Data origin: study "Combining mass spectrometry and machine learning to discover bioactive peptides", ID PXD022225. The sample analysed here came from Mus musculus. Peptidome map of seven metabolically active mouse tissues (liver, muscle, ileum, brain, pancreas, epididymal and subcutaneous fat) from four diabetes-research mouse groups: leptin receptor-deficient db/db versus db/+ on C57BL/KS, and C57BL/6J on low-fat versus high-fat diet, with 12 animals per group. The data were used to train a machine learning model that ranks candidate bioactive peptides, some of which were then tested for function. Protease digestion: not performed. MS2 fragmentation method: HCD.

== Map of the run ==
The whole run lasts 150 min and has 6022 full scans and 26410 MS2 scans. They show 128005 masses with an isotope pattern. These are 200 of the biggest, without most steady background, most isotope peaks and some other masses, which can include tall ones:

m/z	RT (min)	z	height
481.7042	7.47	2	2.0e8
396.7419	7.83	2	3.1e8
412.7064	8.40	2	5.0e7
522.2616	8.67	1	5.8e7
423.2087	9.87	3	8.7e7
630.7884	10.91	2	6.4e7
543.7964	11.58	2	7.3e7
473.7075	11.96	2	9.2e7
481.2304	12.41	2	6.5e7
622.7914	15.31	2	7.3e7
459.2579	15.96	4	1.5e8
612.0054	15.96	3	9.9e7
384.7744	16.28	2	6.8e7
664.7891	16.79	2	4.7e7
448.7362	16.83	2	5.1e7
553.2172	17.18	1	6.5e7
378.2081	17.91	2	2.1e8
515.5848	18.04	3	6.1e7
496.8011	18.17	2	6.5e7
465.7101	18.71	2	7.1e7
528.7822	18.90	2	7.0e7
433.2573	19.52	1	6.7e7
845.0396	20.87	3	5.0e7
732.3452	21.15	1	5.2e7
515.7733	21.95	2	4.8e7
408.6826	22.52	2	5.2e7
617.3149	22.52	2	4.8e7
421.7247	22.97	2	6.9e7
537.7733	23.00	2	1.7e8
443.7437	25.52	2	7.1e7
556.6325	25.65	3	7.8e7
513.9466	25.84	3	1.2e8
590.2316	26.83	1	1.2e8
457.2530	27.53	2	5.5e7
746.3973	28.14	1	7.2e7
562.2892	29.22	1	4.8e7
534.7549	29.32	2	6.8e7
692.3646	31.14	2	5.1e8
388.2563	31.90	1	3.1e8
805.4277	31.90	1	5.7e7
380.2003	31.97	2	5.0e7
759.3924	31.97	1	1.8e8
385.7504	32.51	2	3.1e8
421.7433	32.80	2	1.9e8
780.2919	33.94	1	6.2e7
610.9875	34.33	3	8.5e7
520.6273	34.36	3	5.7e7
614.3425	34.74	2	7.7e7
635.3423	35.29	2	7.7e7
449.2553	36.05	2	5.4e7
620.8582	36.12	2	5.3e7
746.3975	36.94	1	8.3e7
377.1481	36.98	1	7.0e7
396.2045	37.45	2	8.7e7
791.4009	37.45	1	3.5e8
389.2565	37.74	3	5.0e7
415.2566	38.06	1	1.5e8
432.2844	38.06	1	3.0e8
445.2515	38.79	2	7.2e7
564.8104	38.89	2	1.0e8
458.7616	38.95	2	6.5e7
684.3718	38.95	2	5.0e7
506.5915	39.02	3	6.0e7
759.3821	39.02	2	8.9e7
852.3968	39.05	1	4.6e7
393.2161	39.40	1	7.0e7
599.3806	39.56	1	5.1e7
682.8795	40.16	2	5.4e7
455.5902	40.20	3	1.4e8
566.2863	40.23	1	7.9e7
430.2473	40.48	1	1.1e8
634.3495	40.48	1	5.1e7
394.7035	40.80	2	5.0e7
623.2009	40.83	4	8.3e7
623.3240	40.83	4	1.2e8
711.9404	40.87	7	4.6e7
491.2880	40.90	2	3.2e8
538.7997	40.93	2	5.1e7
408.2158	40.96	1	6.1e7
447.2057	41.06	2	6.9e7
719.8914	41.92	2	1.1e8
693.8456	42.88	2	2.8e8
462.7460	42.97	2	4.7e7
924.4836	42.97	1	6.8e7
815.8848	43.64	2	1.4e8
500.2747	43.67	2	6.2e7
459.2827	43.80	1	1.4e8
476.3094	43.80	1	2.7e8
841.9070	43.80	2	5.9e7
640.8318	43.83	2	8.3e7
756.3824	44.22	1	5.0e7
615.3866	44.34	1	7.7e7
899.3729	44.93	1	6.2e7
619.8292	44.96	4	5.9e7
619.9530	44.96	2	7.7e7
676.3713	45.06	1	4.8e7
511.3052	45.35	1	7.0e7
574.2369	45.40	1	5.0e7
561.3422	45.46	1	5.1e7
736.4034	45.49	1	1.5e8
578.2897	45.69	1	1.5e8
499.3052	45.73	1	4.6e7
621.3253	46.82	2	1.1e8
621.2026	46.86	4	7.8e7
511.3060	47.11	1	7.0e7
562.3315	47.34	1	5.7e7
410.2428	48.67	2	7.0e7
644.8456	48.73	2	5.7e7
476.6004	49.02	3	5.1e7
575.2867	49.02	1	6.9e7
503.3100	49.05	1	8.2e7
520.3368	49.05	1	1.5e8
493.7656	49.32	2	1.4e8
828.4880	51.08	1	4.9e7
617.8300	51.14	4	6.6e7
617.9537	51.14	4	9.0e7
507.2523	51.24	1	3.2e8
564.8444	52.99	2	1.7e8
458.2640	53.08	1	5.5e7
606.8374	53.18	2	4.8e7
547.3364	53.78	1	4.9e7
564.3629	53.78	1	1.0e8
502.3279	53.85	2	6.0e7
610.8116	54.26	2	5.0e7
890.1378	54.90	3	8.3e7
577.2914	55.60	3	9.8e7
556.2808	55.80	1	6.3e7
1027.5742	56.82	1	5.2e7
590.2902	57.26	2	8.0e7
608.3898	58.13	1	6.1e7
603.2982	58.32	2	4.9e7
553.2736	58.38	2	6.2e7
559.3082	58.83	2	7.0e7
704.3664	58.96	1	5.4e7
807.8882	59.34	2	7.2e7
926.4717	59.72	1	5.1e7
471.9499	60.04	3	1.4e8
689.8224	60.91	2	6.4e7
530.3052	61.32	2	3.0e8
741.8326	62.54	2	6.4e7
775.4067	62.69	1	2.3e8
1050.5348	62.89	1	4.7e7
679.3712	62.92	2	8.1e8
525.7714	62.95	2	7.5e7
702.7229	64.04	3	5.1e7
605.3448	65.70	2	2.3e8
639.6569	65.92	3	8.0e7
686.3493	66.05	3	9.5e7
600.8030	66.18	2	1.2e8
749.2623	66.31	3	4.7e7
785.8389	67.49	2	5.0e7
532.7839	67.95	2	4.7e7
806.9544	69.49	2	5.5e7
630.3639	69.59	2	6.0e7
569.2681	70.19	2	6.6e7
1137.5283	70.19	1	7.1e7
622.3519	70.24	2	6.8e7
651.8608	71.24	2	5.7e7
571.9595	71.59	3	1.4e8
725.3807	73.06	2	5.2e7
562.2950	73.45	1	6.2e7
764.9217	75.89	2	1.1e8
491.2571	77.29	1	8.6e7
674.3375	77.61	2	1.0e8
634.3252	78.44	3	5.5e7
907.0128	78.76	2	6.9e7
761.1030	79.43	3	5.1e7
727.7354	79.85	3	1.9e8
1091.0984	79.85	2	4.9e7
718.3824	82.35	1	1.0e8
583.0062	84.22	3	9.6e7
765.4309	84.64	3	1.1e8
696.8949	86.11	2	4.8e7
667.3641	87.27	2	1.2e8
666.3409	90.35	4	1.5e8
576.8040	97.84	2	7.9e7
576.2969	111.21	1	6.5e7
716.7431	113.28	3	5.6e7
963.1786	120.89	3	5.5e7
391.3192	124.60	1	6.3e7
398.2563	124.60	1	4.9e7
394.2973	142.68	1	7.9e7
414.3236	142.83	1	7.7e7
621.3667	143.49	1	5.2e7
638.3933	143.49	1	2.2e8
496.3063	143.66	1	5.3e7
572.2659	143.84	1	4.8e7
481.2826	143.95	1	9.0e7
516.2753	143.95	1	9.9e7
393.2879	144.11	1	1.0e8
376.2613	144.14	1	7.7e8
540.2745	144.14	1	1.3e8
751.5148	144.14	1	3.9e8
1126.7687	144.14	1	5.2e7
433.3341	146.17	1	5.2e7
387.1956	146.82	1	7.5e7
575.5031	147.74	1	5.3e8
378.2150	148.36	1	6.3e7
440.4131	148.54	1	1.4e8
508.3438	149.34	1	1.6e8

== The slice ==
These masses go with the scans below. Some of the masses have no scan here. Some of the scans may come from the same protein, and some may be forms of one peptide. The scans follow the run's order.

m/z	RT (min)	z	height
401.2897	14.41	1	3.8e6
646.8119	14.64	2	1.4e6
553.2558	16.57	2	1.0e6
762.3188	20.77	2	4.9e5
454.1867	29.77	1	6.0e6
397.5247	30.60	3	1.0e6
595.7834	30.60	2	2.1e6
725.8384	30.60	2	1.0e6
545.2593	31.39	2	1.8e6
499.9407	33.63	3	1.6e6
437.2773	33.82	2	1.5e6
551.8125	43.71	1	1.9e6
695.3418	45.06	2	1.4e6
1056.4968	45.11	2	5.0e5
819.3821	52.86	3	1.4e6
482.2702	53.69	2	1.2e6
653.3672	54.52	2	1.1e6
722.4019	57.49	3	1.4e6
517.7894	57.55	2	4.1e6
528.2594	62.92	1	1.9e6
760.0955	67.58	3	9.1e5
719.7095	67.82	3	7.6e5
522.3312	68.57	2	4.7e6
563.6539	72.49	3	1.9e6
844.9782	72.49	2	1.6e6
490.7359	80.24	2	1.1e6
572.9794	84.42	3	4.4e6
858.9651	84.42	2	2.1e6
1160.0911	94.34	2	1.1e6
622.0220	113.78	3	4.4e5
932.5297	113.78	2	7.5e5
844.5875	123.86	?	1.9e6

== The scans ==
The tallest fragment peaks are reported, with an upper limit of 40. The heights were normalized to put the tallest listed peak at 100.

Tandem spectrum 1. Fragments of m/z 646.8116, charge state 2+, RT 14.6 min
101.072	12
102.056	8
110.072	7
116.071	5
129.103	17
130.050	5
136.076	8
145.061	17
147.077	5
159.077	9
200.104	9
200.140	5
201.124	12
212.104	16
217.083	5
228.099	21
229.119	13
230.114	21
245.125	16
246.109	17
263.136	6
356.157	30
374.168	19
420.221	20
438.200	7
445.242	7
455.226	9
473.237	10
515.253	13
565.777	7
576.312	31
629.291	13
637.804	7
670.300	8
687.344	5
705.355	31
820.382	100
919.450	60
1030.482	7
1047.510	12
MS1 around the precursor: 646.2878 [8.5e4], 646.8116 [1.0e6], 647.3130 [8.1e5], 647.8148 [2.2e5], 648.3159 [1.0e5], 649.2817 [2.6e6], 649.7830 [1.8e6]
Shortlist:
1. SGTQVDEGVRSAS, 99%
Matched peaks: 101.072 imm. Q, 102.056 imm. E, 145.061 b2, 159.077 y2-H2O, 212.104 internal TQ-H2O, 228.099 b3-H2O, 230.114 internal TQ, 246.109 b3, 356.157 b4-H2O, 374.168 b4, 420.221 y4, 445.242 a5, 455.226 b5-H2O, 473.237 b5, 515.253 b10^2+, 565.777 y11-H2O^2+, 576.312 y6, 637.804 parent-H2O^2+, 687.344 y7-H2O, 705.355 y7, 820.382 y8, 919.450 y9, 1030.482 y10-NH3, 1047.510 y10

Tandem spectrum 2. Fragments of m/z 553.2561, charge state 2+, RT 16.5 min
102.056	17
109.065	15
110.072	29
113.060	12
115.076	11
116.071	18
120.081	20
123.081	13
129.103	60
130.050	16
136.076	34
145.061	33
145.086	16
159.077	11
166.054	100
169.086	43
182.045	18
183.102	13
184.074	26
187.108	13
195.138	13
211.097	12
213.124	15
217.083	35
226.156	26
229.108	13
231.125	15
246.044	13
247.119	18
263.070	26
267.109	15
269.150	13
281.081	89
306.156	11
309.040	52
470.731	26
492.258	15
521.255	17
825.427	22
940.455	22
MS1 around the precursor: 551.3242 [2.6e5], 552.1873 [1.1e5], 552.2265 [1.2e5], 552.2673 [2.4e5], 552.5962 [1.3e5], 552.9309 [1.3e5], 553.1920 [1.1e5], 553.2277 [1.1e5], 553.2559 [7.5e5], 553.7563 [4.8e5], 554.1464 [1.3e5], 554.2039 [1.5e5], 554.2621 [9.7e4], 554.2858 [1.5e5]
Shortlist:
1. PKHEFSVDM(ox), 99%
Matched peaks: 102.056 imm. E, 110.072 imm. H, 120.081 imm. F, 166.054 y1, 217.083 y2-CH4SO, 226.156 b2, 263.070 y2-H2O, 281.081 y2, 470.731 b8^2+, 492.258 b4, 521.255 parent-CH4SO^2+, 825.427 b7, 940.455 b8

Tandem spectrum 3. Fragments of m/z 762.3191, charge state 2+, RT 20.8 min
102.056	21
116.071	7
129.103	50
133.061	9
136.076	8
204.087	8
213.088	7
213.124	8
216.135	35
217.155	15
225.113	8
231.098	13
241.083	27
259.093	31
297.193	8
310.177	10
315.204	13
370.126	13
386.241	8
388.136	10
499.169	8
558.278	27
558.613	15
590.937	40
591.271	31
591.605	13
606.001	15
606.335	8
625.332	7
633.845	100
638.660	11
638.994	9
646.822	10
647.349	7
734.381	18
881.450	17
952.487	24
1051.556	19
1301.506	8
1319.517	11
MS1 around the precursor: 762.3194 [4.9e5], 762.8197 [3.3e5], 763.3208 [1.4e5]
Shortlist:
1. EEEEEEEASKEVS, 90%
Matched peaks: 102.056 a1, 231.098 a2, 241.083 b2-H2O, 259.093 b2, 370.126 b3-H2O, 388.136 b3, 499.169 b4-H2O, 1301.506 b11-H2O, 1319.517 b11

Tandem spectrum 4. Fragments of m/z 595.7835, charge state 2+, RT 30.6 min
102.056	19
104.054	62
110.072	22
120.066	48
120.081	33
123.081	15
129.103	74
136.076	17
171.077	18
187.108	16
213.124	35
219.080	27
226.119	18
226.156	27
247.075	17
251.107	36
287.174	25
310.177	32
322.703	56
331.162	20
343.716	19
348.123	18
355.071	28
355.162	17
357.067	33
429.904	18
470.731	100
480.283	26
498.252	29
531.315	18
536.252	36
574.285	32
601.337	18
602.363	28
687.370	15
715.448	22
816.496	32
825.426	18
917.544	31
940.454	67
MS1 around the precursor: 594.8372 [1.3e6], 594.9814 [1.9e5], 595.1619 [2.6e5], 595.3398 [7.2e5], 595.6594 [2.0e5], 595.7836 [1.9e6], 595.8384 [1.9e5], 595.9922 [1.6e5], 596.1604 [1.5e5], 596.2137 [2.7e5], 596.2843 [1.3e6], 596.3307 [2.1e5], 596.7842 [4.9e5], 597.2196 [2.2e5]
Compared with scan 2, this peptide measures about 85.05 Da heavier. Shared peaks include scan 2's b2, b7, b8 and b8^2+. Moved by the same mass: that scan's y1 to 251.107 (y2 here).
Shortlist:
1. PKHEFSVDMT, 90%
Matched peaks: 102.056 y1-H2O, 104.054 imm. M, 110.072 imm. H, 120.066 y1, 120.081 imm. F, 187.108 internal SV, 219.080 internal DM-CO, 226.156 b2, 247.075 internal DM, 251.107 y2, 348.123 y3-H2O, 470.731 b8^2+, 536.252 b9^2+, 825.426 b7, 940.454 b8

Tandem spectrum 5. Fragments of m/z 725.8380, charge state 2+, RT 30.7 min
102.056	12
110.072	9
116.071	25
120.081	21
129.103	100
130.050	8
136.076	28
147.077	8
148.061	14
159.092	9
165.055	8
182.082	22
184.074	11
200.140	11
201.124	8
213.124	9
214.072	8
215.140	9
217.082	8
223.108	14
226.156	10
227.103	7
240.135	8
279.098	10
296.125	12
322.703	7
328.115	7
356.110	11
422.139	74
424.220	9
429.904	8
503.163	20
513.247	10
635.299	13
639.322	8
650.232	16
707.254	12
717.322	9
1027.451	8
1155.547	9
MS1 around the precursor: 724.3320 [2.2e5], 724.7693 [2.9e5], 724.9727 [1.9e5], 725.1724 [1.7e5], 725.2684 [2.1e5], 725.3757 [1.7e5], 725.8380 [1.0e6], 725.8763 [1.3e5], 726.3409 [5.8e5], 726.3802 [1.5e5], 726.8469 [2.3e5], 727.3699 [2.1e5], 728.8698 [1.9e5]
Shortlist:
1. QPTWNDLGDKYN, 90%
Matched peaks: 136.076 imm. Y, 159.092 imm. W, 279.098 y2-NH3, 296.125 y2, 424.220 y3, 513.247 b4, 717.322 parent-NH3^2+, 1027.451 b9, 1155.547 b10

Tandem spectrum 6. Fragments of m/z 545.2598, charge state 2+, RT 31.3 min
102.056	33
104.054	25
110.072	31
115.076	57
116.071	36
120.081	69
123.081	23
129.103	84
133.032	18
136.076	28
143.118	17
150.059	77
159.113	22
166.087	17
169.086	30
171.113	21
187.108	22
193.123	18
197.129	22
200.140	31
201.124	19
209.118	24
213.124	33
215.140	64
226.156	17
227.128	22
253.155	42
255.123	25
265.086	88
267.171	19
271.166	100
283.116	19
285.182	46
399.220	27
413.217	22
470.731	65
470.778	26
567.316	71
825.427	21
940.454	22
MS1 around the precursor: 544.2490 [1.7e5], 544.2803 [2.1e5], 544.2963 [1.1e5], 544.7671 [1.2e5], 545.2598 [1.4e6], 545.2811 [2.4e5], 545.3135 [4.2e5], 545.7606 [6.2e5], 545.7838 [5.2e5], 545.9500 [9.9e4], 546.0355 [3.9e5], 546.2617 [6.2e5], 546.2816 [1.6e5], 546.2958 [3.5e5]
Relative to scan 2, this peptide measures about 15.99 Da lighter. Recurring here: scan 2's b2, b7, b8 and b8^2+. Moved by the same mass: scan 2's y1 to 150.059, y2 to 265.086.
Shortlist:
1. PKHEFSVDM, 90%
Matched peaks: 102.056 imm. E, 104.054 imm. M, 110.072 imm. H, 120.081 imm. F, 150.059 y1, 226.156 b2, 265.086 y2, 413.217 b7^2+, 470.731 b8^2+, 825.427 b7, 940.454 b8

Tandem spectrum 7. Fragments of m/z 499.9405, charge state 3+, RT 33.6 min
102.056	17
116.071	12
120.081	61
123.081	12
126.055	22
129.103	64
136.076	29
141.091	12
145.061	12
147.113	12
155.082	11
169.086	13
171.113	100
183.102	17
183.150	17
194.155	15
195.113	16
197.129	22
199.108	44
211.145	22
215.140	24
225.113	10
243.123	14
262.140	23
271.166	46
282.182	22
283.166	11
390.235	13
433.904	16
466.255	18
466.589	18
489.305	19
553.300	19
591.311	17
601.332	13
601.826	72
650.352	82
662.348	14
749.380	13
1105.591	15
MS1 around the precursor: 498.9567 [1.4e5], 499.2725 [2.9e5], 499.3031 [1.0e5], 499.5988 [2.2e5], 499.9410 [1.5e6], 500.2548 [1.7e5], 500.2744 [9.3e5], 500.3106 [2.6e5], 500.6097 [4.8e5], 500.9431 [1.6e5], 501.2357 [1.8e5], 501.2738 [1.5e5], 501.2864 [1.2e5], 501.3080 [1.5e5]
Shortlist:
1. TPPPPYEQVVKDK, 99%
Matched peaks: 102.056 imm. E, 129.103 y1-H2O, 136.076 imm. Y, 147.113 y1, 171.113 a2, 195.113 internal PP, 199.108 b2, 262.140 y2, 390.235 y3, 433.904 y11^3+, 466.255 y12^3+, 466.589 y12^3+ M+1, 489.305 y4, 553.300 y9^2+, 601.826 y10^2+, 650.352 y11^2+, 1105.591 y9

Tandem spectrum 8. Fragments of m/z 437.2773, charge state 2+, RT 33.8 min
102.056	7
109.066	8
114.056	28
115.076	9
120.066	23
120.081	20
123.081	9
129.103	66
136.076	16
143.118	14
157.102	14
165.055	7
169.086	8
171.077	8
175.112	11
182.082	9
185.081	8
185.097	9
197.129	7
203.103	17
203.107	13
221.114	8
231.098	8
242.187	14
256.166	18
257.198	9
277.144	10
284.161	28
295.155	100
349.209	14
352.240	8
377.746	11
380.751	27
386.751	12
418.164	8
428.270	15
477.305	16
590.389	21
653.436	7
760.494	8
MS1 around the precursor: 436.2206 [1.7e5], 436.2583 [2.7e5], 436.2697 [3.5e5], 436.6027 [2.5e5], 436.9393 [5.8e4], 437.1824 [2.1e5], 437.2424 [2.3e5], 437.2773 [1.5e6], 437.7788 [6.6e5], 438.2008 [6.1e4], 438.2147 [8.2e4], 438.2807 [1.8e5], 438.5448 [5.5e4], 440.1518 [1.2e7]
Shortlist:
1. (ac)-AGLLKKTT, 99%
Matched peaks: 102.056 y1-H2O, 114.056 b1, 120.066 y1, 171.077 b2, 203.103 y2-H2O, 221.114 y2, 242.187 internal LK, 256.166 a3, 257.198 internal KK, 284.161 b3, 349.209 y3, 352.240 y6^2+, 377.746 b7^2+, 380.751 y7^2+, 428.270 parent-H2O^2+, 477.305 y4, 590.389 y5, 653.436 b6, 760.494 y7

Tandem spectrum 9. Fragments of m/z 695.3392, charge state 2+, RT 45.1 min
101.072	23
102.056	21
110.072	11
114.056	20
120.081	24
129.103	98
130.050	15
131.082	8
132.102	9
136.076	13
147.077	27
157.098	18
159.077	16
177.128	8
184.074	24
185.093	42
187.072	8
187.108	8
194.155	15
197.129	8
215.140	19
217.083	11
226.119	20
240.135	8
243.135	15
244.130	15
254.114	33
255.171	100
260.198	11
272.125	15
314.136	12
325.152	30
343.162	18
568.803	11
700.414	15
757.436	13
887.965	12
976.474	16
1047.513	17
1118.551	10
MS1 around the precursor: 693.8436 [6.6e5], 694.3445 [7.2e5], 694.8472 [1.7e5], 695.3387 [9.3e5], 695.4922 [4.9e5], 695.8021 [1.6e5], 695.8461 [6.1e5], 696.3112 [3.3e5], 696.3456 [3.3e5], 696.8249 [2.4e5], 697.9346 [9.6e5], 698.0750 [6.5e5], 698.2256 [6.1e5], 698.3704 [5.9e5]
Shortlist:
1. (ac)-AASAASSEHFEKL, 99%
Matched peaks: 102.056 imm. E, 110.072 imm. H, 114.056 b1, 120.081 imm. F, 132.102 y1, 157.098 a2, 185.093 b2, 244.130 a3, 254.114 b3-H2O, 260.198 y2, 272.125 b3, 325.152 b4-H2O, 343.162 b4, 976.474 y8, 1047.513 y9, 1118.551 y10

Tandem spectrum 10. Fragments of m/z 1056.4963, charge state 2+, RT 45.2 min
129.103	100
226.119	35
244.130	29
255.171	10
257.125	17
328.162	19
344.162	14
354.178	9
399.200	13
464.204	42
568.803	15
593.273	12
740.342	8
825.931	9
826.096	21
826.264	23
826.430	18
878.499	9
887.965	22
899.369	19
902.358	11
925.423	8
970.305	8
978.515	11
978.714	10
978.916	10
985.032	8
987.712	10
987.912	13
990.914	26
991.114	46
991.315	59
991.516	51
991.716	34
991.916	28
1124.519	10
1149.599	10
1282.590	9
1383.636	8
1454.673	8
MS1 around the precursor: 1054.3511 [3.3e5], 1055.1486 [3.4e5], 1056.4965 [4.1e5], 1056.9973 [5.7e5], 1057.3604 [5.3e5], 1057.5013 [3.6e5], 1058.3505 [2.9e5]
Shortlist:
1. AANAASTAATSAAQNAFKGNQM(ox), 90%
Matched peaks: 257.125 b3, 328.162 b4, 399.200 b5, 593.273 y5, 740.342 y6, 925.423 y8, 1124.519 y10, 1282.590 y12, 1383.636 y13, 1454.673 y14

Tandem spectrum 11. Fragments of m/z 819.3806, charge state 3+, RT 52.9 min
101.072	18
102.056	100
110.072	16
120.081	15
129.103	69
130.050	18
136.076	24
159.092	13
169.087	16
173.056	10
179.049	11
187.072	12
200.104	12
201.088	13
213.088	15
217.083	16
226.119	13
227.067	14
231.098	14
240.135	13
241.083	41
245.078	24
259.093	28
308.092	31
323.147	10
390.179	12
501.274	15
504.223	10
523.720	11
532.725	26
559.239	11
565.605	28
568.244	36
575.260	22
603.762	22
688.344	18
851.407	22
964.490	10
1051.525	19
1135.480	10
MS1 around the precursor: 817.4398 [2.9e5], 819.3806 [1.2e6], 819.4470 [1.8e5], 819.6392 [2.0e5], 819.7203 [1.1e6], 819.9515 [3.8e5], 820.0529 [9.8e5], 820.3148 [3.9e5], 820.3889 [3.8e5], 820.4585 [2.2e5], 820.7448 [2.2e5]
Shortlist:
1. QGRYEGSGDGGAAAQSLYIANHAY, 90%
Matched peaks: 101.072 a1, 102.056 imm. E, 110.072 imm. H, 136.076 imm. Y, 200.104 internal GAA, 323.147 internal ANH, 390.179 y3, 504.223 y4, 523.720 b11-H2O^2+, 532.725 b11^2+, 559.239 b12-H2O^2+, 568.244 b12^2+, 575.260 y5, 603.762 b13^2+, 688.344 y6, 851.407 y7, 964.490 y8, 1051.525 y9, 1135.480 b12

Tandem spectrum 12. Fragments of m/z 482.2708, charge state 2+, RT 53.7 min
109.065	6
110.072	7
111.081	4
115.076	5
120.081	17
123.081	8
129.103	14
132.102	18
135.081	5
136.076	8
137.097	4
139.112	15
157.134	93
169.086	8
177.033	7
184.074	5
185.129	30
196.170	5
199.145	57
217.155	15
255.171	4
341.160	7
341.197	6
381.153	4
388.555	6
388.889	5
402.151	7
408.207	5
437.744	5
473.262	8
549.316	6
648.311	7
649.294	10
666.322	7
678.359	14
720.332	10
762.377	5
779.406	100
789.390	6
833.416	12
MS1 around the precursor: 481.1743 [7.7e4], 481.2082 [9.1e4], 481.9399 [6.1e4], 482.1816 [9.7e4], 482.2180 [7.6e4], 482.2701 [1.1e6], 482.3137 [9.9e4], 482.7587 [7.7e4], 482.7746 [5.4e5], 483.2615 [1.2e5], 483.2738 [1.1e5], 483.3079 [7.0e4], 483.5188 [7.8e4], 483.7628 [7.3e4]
Shortlist:
1. ALTERFNL, 99%
Matched peaks: 120.081 imm. F, 132.102 y1, 157.134 a2, 185.129 b2, 408.207 b7-NH3^2+, 437.744 y7-H2O^2+, 473.262 parent-H2O^2+, 549.316 y4, 678.359 y5, 762.377 y6-NH3, 779.406 y6

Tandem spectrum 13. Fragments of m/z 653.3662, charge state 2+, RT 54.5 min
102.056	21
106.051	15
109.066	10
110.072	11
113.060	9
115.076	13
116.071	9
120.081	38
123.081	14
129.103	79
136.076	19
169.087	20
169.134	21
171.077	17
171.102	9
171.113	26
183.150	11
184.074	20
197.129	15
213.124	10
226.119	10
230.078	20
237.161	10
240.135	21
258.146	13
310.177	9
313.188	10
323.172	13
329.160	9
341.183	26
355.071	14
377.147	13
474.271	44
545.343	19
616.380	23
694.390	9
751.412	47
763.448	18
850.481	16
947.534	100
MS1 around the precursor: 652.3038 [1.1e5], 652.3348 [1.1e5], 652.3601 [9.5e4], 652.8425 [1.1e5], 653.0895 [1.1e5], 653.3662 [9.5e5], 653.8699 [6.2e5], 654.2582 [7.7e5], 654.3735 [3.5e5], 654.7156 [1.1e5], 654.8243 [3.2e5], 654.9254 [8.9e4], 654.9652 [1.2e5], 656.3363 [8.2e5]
Shortlist:
1. LGSTPVGSGVYRL, 99%
Matched peaks: 136.076 imm. Y, 171.113 b2, 240.135 b3-H2O, 258.146 b3, 341.183 b4-H2O, 474.271 y9^2+, 694.390 y6, 751.412 y7, 850.481 y8, 947.534 y9

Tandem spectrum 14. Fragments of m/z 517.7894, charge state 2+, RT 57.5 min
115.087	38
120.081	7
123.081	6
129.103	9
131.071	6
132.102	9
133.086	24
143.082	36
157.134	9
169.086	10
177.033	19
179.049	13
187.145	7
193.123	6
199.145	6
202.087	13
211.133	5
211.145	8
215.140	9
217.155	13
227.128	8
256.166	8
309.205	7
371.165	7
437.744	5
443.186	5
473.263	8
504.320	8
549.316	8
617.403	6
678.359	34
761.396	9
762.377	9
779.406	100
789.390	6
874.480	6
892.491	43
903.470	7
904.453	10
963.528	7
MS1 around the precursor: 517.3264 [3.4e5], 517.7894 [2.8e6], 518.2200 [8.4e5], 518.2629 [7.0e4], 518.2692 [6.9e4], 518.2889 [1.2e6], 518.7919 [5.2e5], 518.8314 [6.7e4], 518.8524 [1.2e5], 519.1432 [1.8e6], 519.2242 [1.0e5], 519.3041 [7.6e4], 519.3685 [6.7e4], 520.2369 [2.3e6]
Compared with scan 12, the neutral mass is about 71.04 Da heavier. Recurring here: scan 12's y1, y4, y5 and y6. Shifted by that mass: that scan's b2 to 256.166 (b3 here).
Shortlist:
1. AALTERFNL, 99%
Matched peaks: 115.087 a2, 120.081 imm. F, 132.102 y1, 143.082 b2, 187.145 internal LT-CO, 215.140 internal LT, 256.166 b3, 437.744 y7-H2O^2+, 473.263 y8-H2O^2+, 549.316 y4, 678.359 y5, 761.396 y6-H2O, 762.377 y6-NH3, 779.406 y6, 874.480 y7-H2O, 892.491 y7, 903.470 b8, 963.528 y8

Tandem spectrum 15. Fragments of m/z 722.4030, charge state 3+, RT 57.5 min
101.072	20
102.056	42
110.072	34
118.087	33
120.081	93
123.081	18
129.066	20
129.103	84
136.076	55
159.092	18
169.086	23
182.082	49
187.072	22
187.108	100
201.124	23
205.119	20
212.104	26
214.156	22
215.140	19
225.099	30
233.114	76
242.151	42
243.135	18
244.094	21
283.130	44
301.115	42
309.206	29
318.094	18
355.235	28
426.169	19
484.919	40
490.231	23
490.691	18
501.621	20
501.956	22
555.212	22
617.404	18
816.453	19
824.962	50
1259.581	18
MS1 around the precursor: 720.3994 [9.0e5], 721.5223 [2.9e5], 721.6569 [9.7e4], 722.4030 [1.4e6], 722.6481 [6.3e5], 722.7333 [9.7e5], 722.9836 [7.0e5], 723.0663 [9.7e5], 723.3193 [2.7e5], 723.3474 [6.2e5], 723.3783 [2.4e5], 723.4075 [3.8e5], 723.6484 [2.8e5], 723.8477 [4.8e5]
Shortlist:
1. QLLPKGTGRNLEGAVNVGGADV, 60%
2. something unlisted, 40%
Matched peaks: 101.072 a1, 102.056 imm. E, 118.087 y1, 214.156 a2, 233.114 y2, 242.151 b2, 244.094 internal GAD, 301.115 internal GGAD, 355.235 b3, 816.453 b16-NH3^2+, 824.962 b16^2+

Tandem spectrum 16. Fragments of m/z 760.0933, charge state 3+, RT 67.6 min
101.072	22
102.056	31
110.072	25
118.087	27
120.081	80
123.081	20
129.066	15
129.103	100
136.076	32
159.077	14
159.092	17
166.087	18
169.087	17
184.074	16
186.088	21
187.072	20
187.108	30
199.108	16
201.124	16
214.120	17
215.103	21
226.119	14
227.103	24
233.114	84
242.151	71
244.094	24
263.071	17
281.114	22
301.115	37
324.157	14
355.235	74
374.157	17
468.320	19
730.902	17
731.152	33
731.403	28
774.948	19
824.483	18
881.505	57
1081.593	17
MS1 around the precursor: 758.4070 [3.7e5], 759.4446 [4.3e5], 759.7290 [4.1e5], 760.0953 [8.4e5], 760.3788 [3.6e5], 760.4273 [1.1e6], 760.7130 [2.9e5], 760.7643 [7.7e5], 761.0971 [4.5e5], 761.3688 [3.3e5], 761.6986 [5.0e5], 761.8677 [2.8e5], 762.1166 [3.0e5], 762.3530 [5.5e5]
Shortlist:
1. LQLLPKGTGRNLEGAVNVGGADV, 90%
Matched peaks: 101.072 imm. Q, 102.056 imm. E, 118.087 y1, 186.088 internal GGA, 214.120 internal VGG, 215.103 y2-H2O, 233.114 y2, 242.151 b2, 244.094 internal GAD, 301.115 internal GGAD, 355.235 b3, 468.320 b4, 774.948 b15^2+, 824.483 b16^2+, 881.505 b17^2+

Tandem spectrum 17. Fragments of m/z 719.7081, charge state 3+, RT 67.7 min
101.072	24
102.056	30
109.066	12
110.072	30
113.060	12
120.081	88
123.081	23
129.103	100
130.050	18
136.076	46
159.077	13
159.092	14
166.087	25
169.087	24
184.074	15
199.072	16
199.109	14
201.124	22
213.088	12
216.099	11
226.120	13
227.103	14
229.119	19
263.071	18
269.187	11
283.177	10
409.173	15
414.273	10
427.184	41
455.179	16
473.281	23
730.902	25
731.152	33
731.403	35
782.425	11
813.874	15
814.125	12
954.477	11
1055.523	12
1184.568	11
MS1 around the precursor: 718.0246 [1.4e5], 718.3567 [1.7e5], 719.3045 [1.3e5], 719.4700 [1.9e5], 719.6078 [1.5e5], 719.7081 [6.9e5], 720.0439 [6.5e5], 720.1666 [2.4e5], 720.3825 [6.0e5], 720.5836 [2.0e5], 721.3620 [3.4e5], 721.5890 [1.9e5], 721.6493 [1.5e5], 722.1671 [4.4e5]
Shortlist:
1. VRKLDDFVETGDIRTM(ox)VF, 90%
Matched peaks: 102.056 imm. E, 120.081 imm. F, 166.087 y1, 782.425 y6, 954.477 y8, 1055.523 y9, 1184.568 y10

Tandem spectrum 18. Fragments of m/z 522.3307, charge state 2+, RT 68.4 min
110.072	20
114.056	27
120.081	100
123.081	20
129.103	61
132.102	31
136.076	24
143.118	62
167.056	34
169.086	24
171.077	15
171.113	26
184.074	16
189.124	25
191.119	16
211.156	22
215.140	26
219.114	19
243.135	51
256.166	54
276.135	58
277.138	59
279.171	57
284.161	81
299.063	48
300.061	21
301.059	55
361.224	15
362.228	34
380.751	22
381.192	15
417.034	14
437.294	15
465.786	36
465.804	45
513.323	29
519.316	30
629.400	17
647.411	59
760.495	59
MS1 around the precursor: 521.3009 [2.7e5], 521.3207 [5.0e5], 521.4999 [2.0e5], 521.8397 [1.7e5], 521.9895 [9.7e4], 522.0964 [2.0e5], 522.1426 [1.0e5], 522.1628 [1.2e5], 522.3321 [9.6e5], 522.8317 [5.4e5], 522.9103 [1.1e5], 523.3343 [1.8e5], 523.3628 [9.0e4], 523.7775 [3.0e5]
Against scan 8, this peptide measures about 170.11 Da heavier. The peaks in common include that scan's b1, b2 and b3. Shifted by that mass, divided by the ion's charge: that scan's y3 to 519.316 (y5 here), y4 to 647.411 (y6 here), y5 to 760.495 (y7 here), y6^2+ to 437.294 (y8^2+ here), y7^2+ to 465.804 (y9^2+ here).
Shortlist:
1. (ac)-AGLLKKTTGL, 99%
Matched peaks: 114.056 b1, 132.102 y1, 171.077 b2, 171.113 y2-H2O, 189.124 y2, 256.166 a3, 284.161 b3, 380.751 y7^2+, 437.294 y8^2+, 465.804 y9^2+, 513.323 parent-H2O^2+, 519.316 y5, 629.400 y6-H2O, 647.411 y6, 760.495 y7

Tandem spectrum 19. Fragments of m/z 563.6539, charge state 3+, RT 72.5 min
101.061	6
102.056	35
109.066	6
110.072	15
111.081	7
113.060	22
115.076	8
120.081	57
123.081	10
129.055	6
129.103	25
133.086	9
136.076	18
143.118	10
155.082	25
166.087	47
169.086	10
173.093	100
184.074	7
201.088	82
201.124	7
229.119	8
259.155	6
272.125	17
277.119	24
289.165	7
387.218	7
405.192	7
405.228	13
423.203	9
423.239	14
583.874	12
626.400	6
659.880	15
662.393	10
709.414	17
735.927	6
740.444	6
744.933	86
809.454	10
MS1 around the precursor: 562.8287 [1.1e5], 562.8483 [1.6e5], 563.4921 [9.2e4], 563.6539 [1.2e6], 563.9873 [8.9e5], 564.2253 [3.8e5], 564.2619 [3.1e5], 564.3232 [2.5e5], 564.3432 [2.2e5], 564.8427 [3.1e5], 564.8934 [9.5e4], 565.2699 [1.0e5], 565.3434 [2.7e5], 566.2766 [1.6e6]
Shortlist:
1. AEAVSRVLNKLGGVEF, 90%
Matched peaks: 102.056 imm. E, 120.081 imm. F, 166.087 y1, 173.093 a2, 201.088 b2, 201.124 internal VE-CO, 229.119 internal VE, 272.125 b3, 277.119 y2-H2O, 405.228 b8-NH3^2+, 659.880 y12^2+, 709.414 y13^2+, 735.927 y14-H2O^2+, 744.933 y14^2+, 809.454 y15^2+

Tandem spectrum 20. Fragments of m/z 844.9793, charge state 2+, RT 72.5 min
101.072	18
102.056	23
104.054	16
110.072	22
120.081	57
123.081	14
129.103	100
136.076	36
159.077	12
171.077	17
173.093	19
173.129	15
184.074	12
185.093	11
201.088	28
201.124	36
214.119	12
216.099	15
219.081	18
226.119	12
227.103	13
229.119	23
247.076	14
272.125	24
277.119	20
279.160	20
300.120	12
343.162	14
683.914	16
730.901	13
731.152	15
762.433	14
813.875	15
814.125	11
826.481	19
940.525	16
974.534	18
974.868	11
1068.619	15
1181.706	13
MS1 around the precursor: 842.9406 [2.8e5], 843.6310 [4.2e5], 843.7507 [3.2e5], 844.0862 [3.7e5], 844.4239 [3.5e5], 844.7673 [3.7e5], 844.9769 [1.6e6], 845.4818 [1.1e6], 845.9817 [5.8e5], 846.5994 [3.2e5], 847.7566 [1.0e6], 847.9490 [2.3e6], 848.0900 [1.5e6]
Shortlist:
1. AEAVSRVLNKLGGVEF, 90%
Matched peaks: 102.056 imm. E, 120.081 imm. F, 173.093 a2, 201.088 b2, 214.119 internal GGV, 272.125 b3, 277.119 y2-H2O, 343.162 internal GGVE, 762.433 b15^2+, 826.481 b8, 940.525 b9, 1068.619 b10, 1181.706 b11

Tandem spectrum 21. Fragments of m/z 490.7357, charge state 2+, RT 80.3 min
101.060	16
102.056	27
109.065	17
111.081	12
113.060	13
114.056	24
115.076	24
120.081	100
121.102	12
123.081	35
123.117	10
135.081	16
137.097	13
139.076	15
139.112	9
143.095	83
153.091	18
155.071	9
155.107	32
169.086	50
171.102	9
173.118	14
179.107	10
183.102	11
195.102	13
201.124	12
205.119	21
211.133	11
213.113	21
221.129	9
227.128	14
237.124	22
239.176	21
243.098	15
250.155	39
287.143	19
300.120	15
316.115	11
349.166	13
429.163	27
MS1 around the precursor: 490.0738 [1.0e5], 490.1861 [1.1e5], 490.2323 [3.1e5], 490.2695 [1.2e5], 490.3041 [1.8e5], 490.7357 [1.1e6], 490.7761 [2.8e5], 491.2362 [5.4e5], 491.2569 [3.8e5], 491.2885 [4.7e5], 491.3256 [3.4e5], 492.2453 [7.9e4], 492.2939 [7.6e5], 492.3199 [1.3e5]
Shortlist:
1. (ac)-AEGEITTFA, 99%
Matched peaks: 102.056 imm. E, 114.056 b1, 120.081 imm. F, 237.124 y2, 243.098 b2, 300.120 b3, 316.115 internal EGE, 429.163 b4

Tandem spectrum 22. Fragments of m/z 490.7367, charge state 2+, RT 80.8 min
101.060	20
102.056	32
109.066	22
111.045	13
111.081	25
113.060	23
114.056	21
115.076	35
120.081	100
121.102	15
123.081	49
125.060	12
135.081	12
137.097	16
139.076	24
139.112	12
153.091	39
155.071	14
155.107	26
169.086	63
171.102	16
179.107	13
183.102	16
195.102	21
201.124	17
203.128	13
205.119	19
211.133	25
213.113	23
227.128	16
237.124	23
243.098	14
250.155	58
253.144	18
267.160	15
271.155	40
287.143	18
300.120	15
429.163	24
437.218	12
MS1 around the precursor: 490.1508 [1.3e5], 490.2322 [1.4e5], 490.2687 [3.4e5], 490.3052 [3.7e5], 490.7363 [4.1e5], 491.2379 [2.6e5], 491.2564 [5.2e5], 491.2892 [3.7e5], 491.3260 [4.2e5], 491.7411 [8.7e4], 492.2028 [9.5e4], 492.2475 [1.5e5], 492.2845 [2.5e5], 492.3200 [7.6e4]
Same precursor as scan 21. Recurring here: that scan's b1, b2, b3, b4 and y2.
Shortlist:
1. (ac)-AEGEITTFA, 98%
Matched peaks: 102.056 imm. E, 114.056 b1, 120.081 imm. F, 237.124 y2, 243.098 b2, 300.120 b3, 429.163 b4

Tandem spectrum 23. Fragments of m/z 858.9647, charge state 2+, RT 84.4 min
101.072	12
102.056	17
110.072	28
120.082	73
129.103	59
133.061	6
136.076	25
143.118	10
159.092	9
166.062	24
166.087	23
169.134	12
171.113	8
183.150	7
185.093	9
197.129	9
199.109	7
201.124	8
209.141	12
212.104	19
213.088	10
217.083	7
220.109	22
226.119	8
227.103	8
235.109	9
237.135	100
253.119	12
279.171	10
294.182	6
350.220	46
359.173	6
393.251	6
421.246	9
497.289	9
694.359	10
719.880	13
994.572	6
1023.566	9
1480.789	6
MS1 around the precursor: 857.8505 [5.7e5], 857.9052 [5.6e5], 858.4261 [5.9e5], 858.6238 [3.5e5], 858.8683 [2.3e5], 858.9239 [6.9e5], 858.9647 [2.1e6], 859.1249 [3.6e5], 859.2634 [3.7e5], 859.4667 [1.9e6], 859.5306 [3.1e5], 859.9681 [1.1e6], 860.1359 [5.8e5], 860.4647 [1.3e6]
Shortlist:
1. VHIFKPDVSPNFGLF, 90%
Matched peaks: 110.072 imm. H, 120.082 imm. F, 143.118 internal GL-CO, 166.087 y1, 171.113 internal GL, 185.093 internal SP, 209.141 a2, 212.104 internal PN, 213.088 internal PD, 237.135 b2, 279.171 y2, 350.220 b3, 359.173 internal PNF, 497.289 b4, 694.359 y6, 719.880 b13^2+, 1023.566 b9, 1480.789 y13

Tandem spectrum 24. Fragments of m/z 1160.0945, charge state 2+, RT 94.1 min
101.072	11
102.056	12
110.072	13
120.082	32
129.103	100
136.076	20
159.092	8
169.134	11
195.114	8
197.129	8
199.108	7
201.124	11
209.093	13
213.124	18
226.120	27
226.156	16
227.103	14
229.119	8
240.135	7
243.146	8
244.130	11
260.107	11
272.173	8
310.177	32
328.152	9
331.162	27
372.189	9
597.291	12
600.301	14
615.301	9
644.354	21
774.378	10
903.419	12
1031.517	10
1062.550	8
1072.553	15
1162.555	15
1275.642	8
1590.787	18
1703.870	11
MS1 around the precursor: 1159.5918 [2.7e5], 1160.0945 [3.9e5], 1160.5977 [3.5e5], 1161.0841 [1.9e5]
Shortlist: none found

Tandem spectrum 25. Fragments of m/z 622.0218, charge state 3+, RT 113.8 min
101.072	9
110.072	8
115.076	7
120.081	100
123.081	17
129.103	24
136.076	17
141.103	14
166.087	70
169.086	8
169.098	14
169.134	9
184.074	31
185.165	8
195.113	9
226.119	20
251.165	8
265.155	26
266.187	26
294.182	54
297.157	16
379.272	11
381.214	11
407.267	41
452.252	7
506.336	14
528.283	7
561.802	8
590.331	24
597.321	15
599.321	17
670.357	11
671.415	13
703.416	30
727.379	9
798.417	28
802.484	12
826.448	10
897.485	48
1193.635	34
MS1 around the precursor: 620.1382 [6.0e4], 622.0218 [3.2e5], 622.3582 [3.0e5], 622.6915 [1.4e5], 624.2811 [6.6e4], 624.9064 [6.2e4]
Shortlist:
1. APPSVFAQVPQAPPVLVF, 99%
Matched peaks: 101.072 imm. Q, 120.081 imm. F, 141.103 a2, 166.087 y1, 169.098 b2, 195.113 internal PP, 226.119 internal PQ, 265.155 y2, 294.182 internal PPV, 297.157 internal PQA, 381.214 internal PPSV, 407.267 internal PPVL, 452.252 b5, 506.336 internal PPVLV, 528.283 internal PPSVF, 590.331 internal PQAPPV, 599.321 b6, 670.357 b7, 671.415 y6, 798.417 b8, 897.485 b9, 1193.635 b12

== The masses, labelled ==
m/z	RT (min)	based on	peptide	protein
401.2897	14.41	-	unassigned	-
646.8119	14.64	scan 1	SGTQVDEGVRSAS	Dpysl3
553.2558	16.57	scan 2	PKHEFSVDM(ox)	Atox1
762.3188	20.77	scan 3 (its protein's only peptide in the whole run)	EEEEEEEASKEVS	Ina (rests on one peptide)
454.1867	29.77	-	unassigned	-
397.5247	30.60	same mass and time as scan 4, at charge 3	PKHEFSVDMT	Atox1
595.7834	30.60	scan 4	PKHEFSVDMT	Atox1
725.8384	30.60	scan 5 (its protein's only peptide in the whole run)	QPTWNDLGDKYN	Txndc5 (rests on one peptide)
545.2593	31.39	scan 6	PKHEFSVDM	Atox1
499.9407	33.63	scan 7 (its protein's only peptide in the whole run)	TPPPPYEQVVKDK	Vopp1 (rests on one peptide)
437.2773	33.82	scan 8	(ac)-AGLLKKTT	Ndufa5
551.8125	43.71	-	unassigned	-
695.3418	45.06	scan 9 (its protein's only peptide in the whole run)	(ac)-AASAASSEHFEKL	Vti1b (rests on one peptide)
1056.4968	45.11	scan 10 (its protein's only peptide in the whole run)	AANAASTAATSAAQNAFKGNQM(ox)	Scamp1 (rests on one peptide)
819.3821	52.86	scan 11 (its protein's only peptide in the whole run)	QGRYEGSGDGGAAAQSLYIANHAY	Aldoc (rests on one peptide)
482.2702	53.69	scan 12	ALTERFNL	Fgf1
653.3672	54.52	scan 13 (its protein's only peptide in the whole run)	LGSTPVGSGVYRL	Sf1 (rests on one peptide)
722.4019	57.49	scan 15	QLLPKGTGRNLEGAVNVGGADV (uncertain)	Ptprn, if the peptide is right
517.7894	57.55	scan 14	AALTERFNL	Fgf1
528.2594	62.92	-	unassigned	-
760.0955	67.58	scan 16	LQLLPKGTGRNLEGAVNVGGADV	Ptprn
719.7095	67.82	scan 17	VRKLDDFVETGDIRTM(ox)VF	Scarb2
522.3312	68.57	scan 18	(ac)-AGLLKKTTGL	Ndufa5
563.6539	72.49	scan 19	AEAVSRVLNKLGGVEF	Atox1
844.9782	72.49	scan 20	AEAVSRVLNKLGGVEF	Atox1
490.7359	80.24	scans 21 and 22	(ac)-AEGEITTFA	Fgf1
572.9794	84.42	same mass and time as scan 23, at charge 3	VHIFKPDVSPNFGLF	Scarb2
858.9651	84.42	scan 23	VHIFKPDVSPNFGLF	Scarb2
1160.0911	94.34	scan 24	unassigned	-
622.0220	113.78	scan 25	APPSVFAQVPQAPPVLVF	Got1
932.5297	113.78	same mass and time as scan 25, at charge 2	APPSVFAQVPQAPPVLVF	Got1
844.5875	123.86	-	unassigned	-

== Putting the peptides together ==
- Scans 2, 4, 6, 19 and 20: 3 peptides of Copper transport protein ATOX1 (Atox1, O08997). These scans cover residues 2-11 and 16-31 of its 68 residues.
- Scans 8 and 18: 2 peptides of NADH dehydrogenase [ubiquinone] 1 alpha subcomplex subunit 5 (Ndufa5, Q9CPP6). These scans cover residues 2-11 of its 116 residues.
- Scans 12, 14, 21 and 22: 3 peptides of Fibroblast growth factor 1 (Fgf1, P61148). These scans cover residues 2-18 of its 155 residues.
- Scans 17 and 23: 2 peptides of Lysosome membrane protein 2 (Scarb2, O35114). These scans cover residues 188-202 and 389-406 of its 478 residues.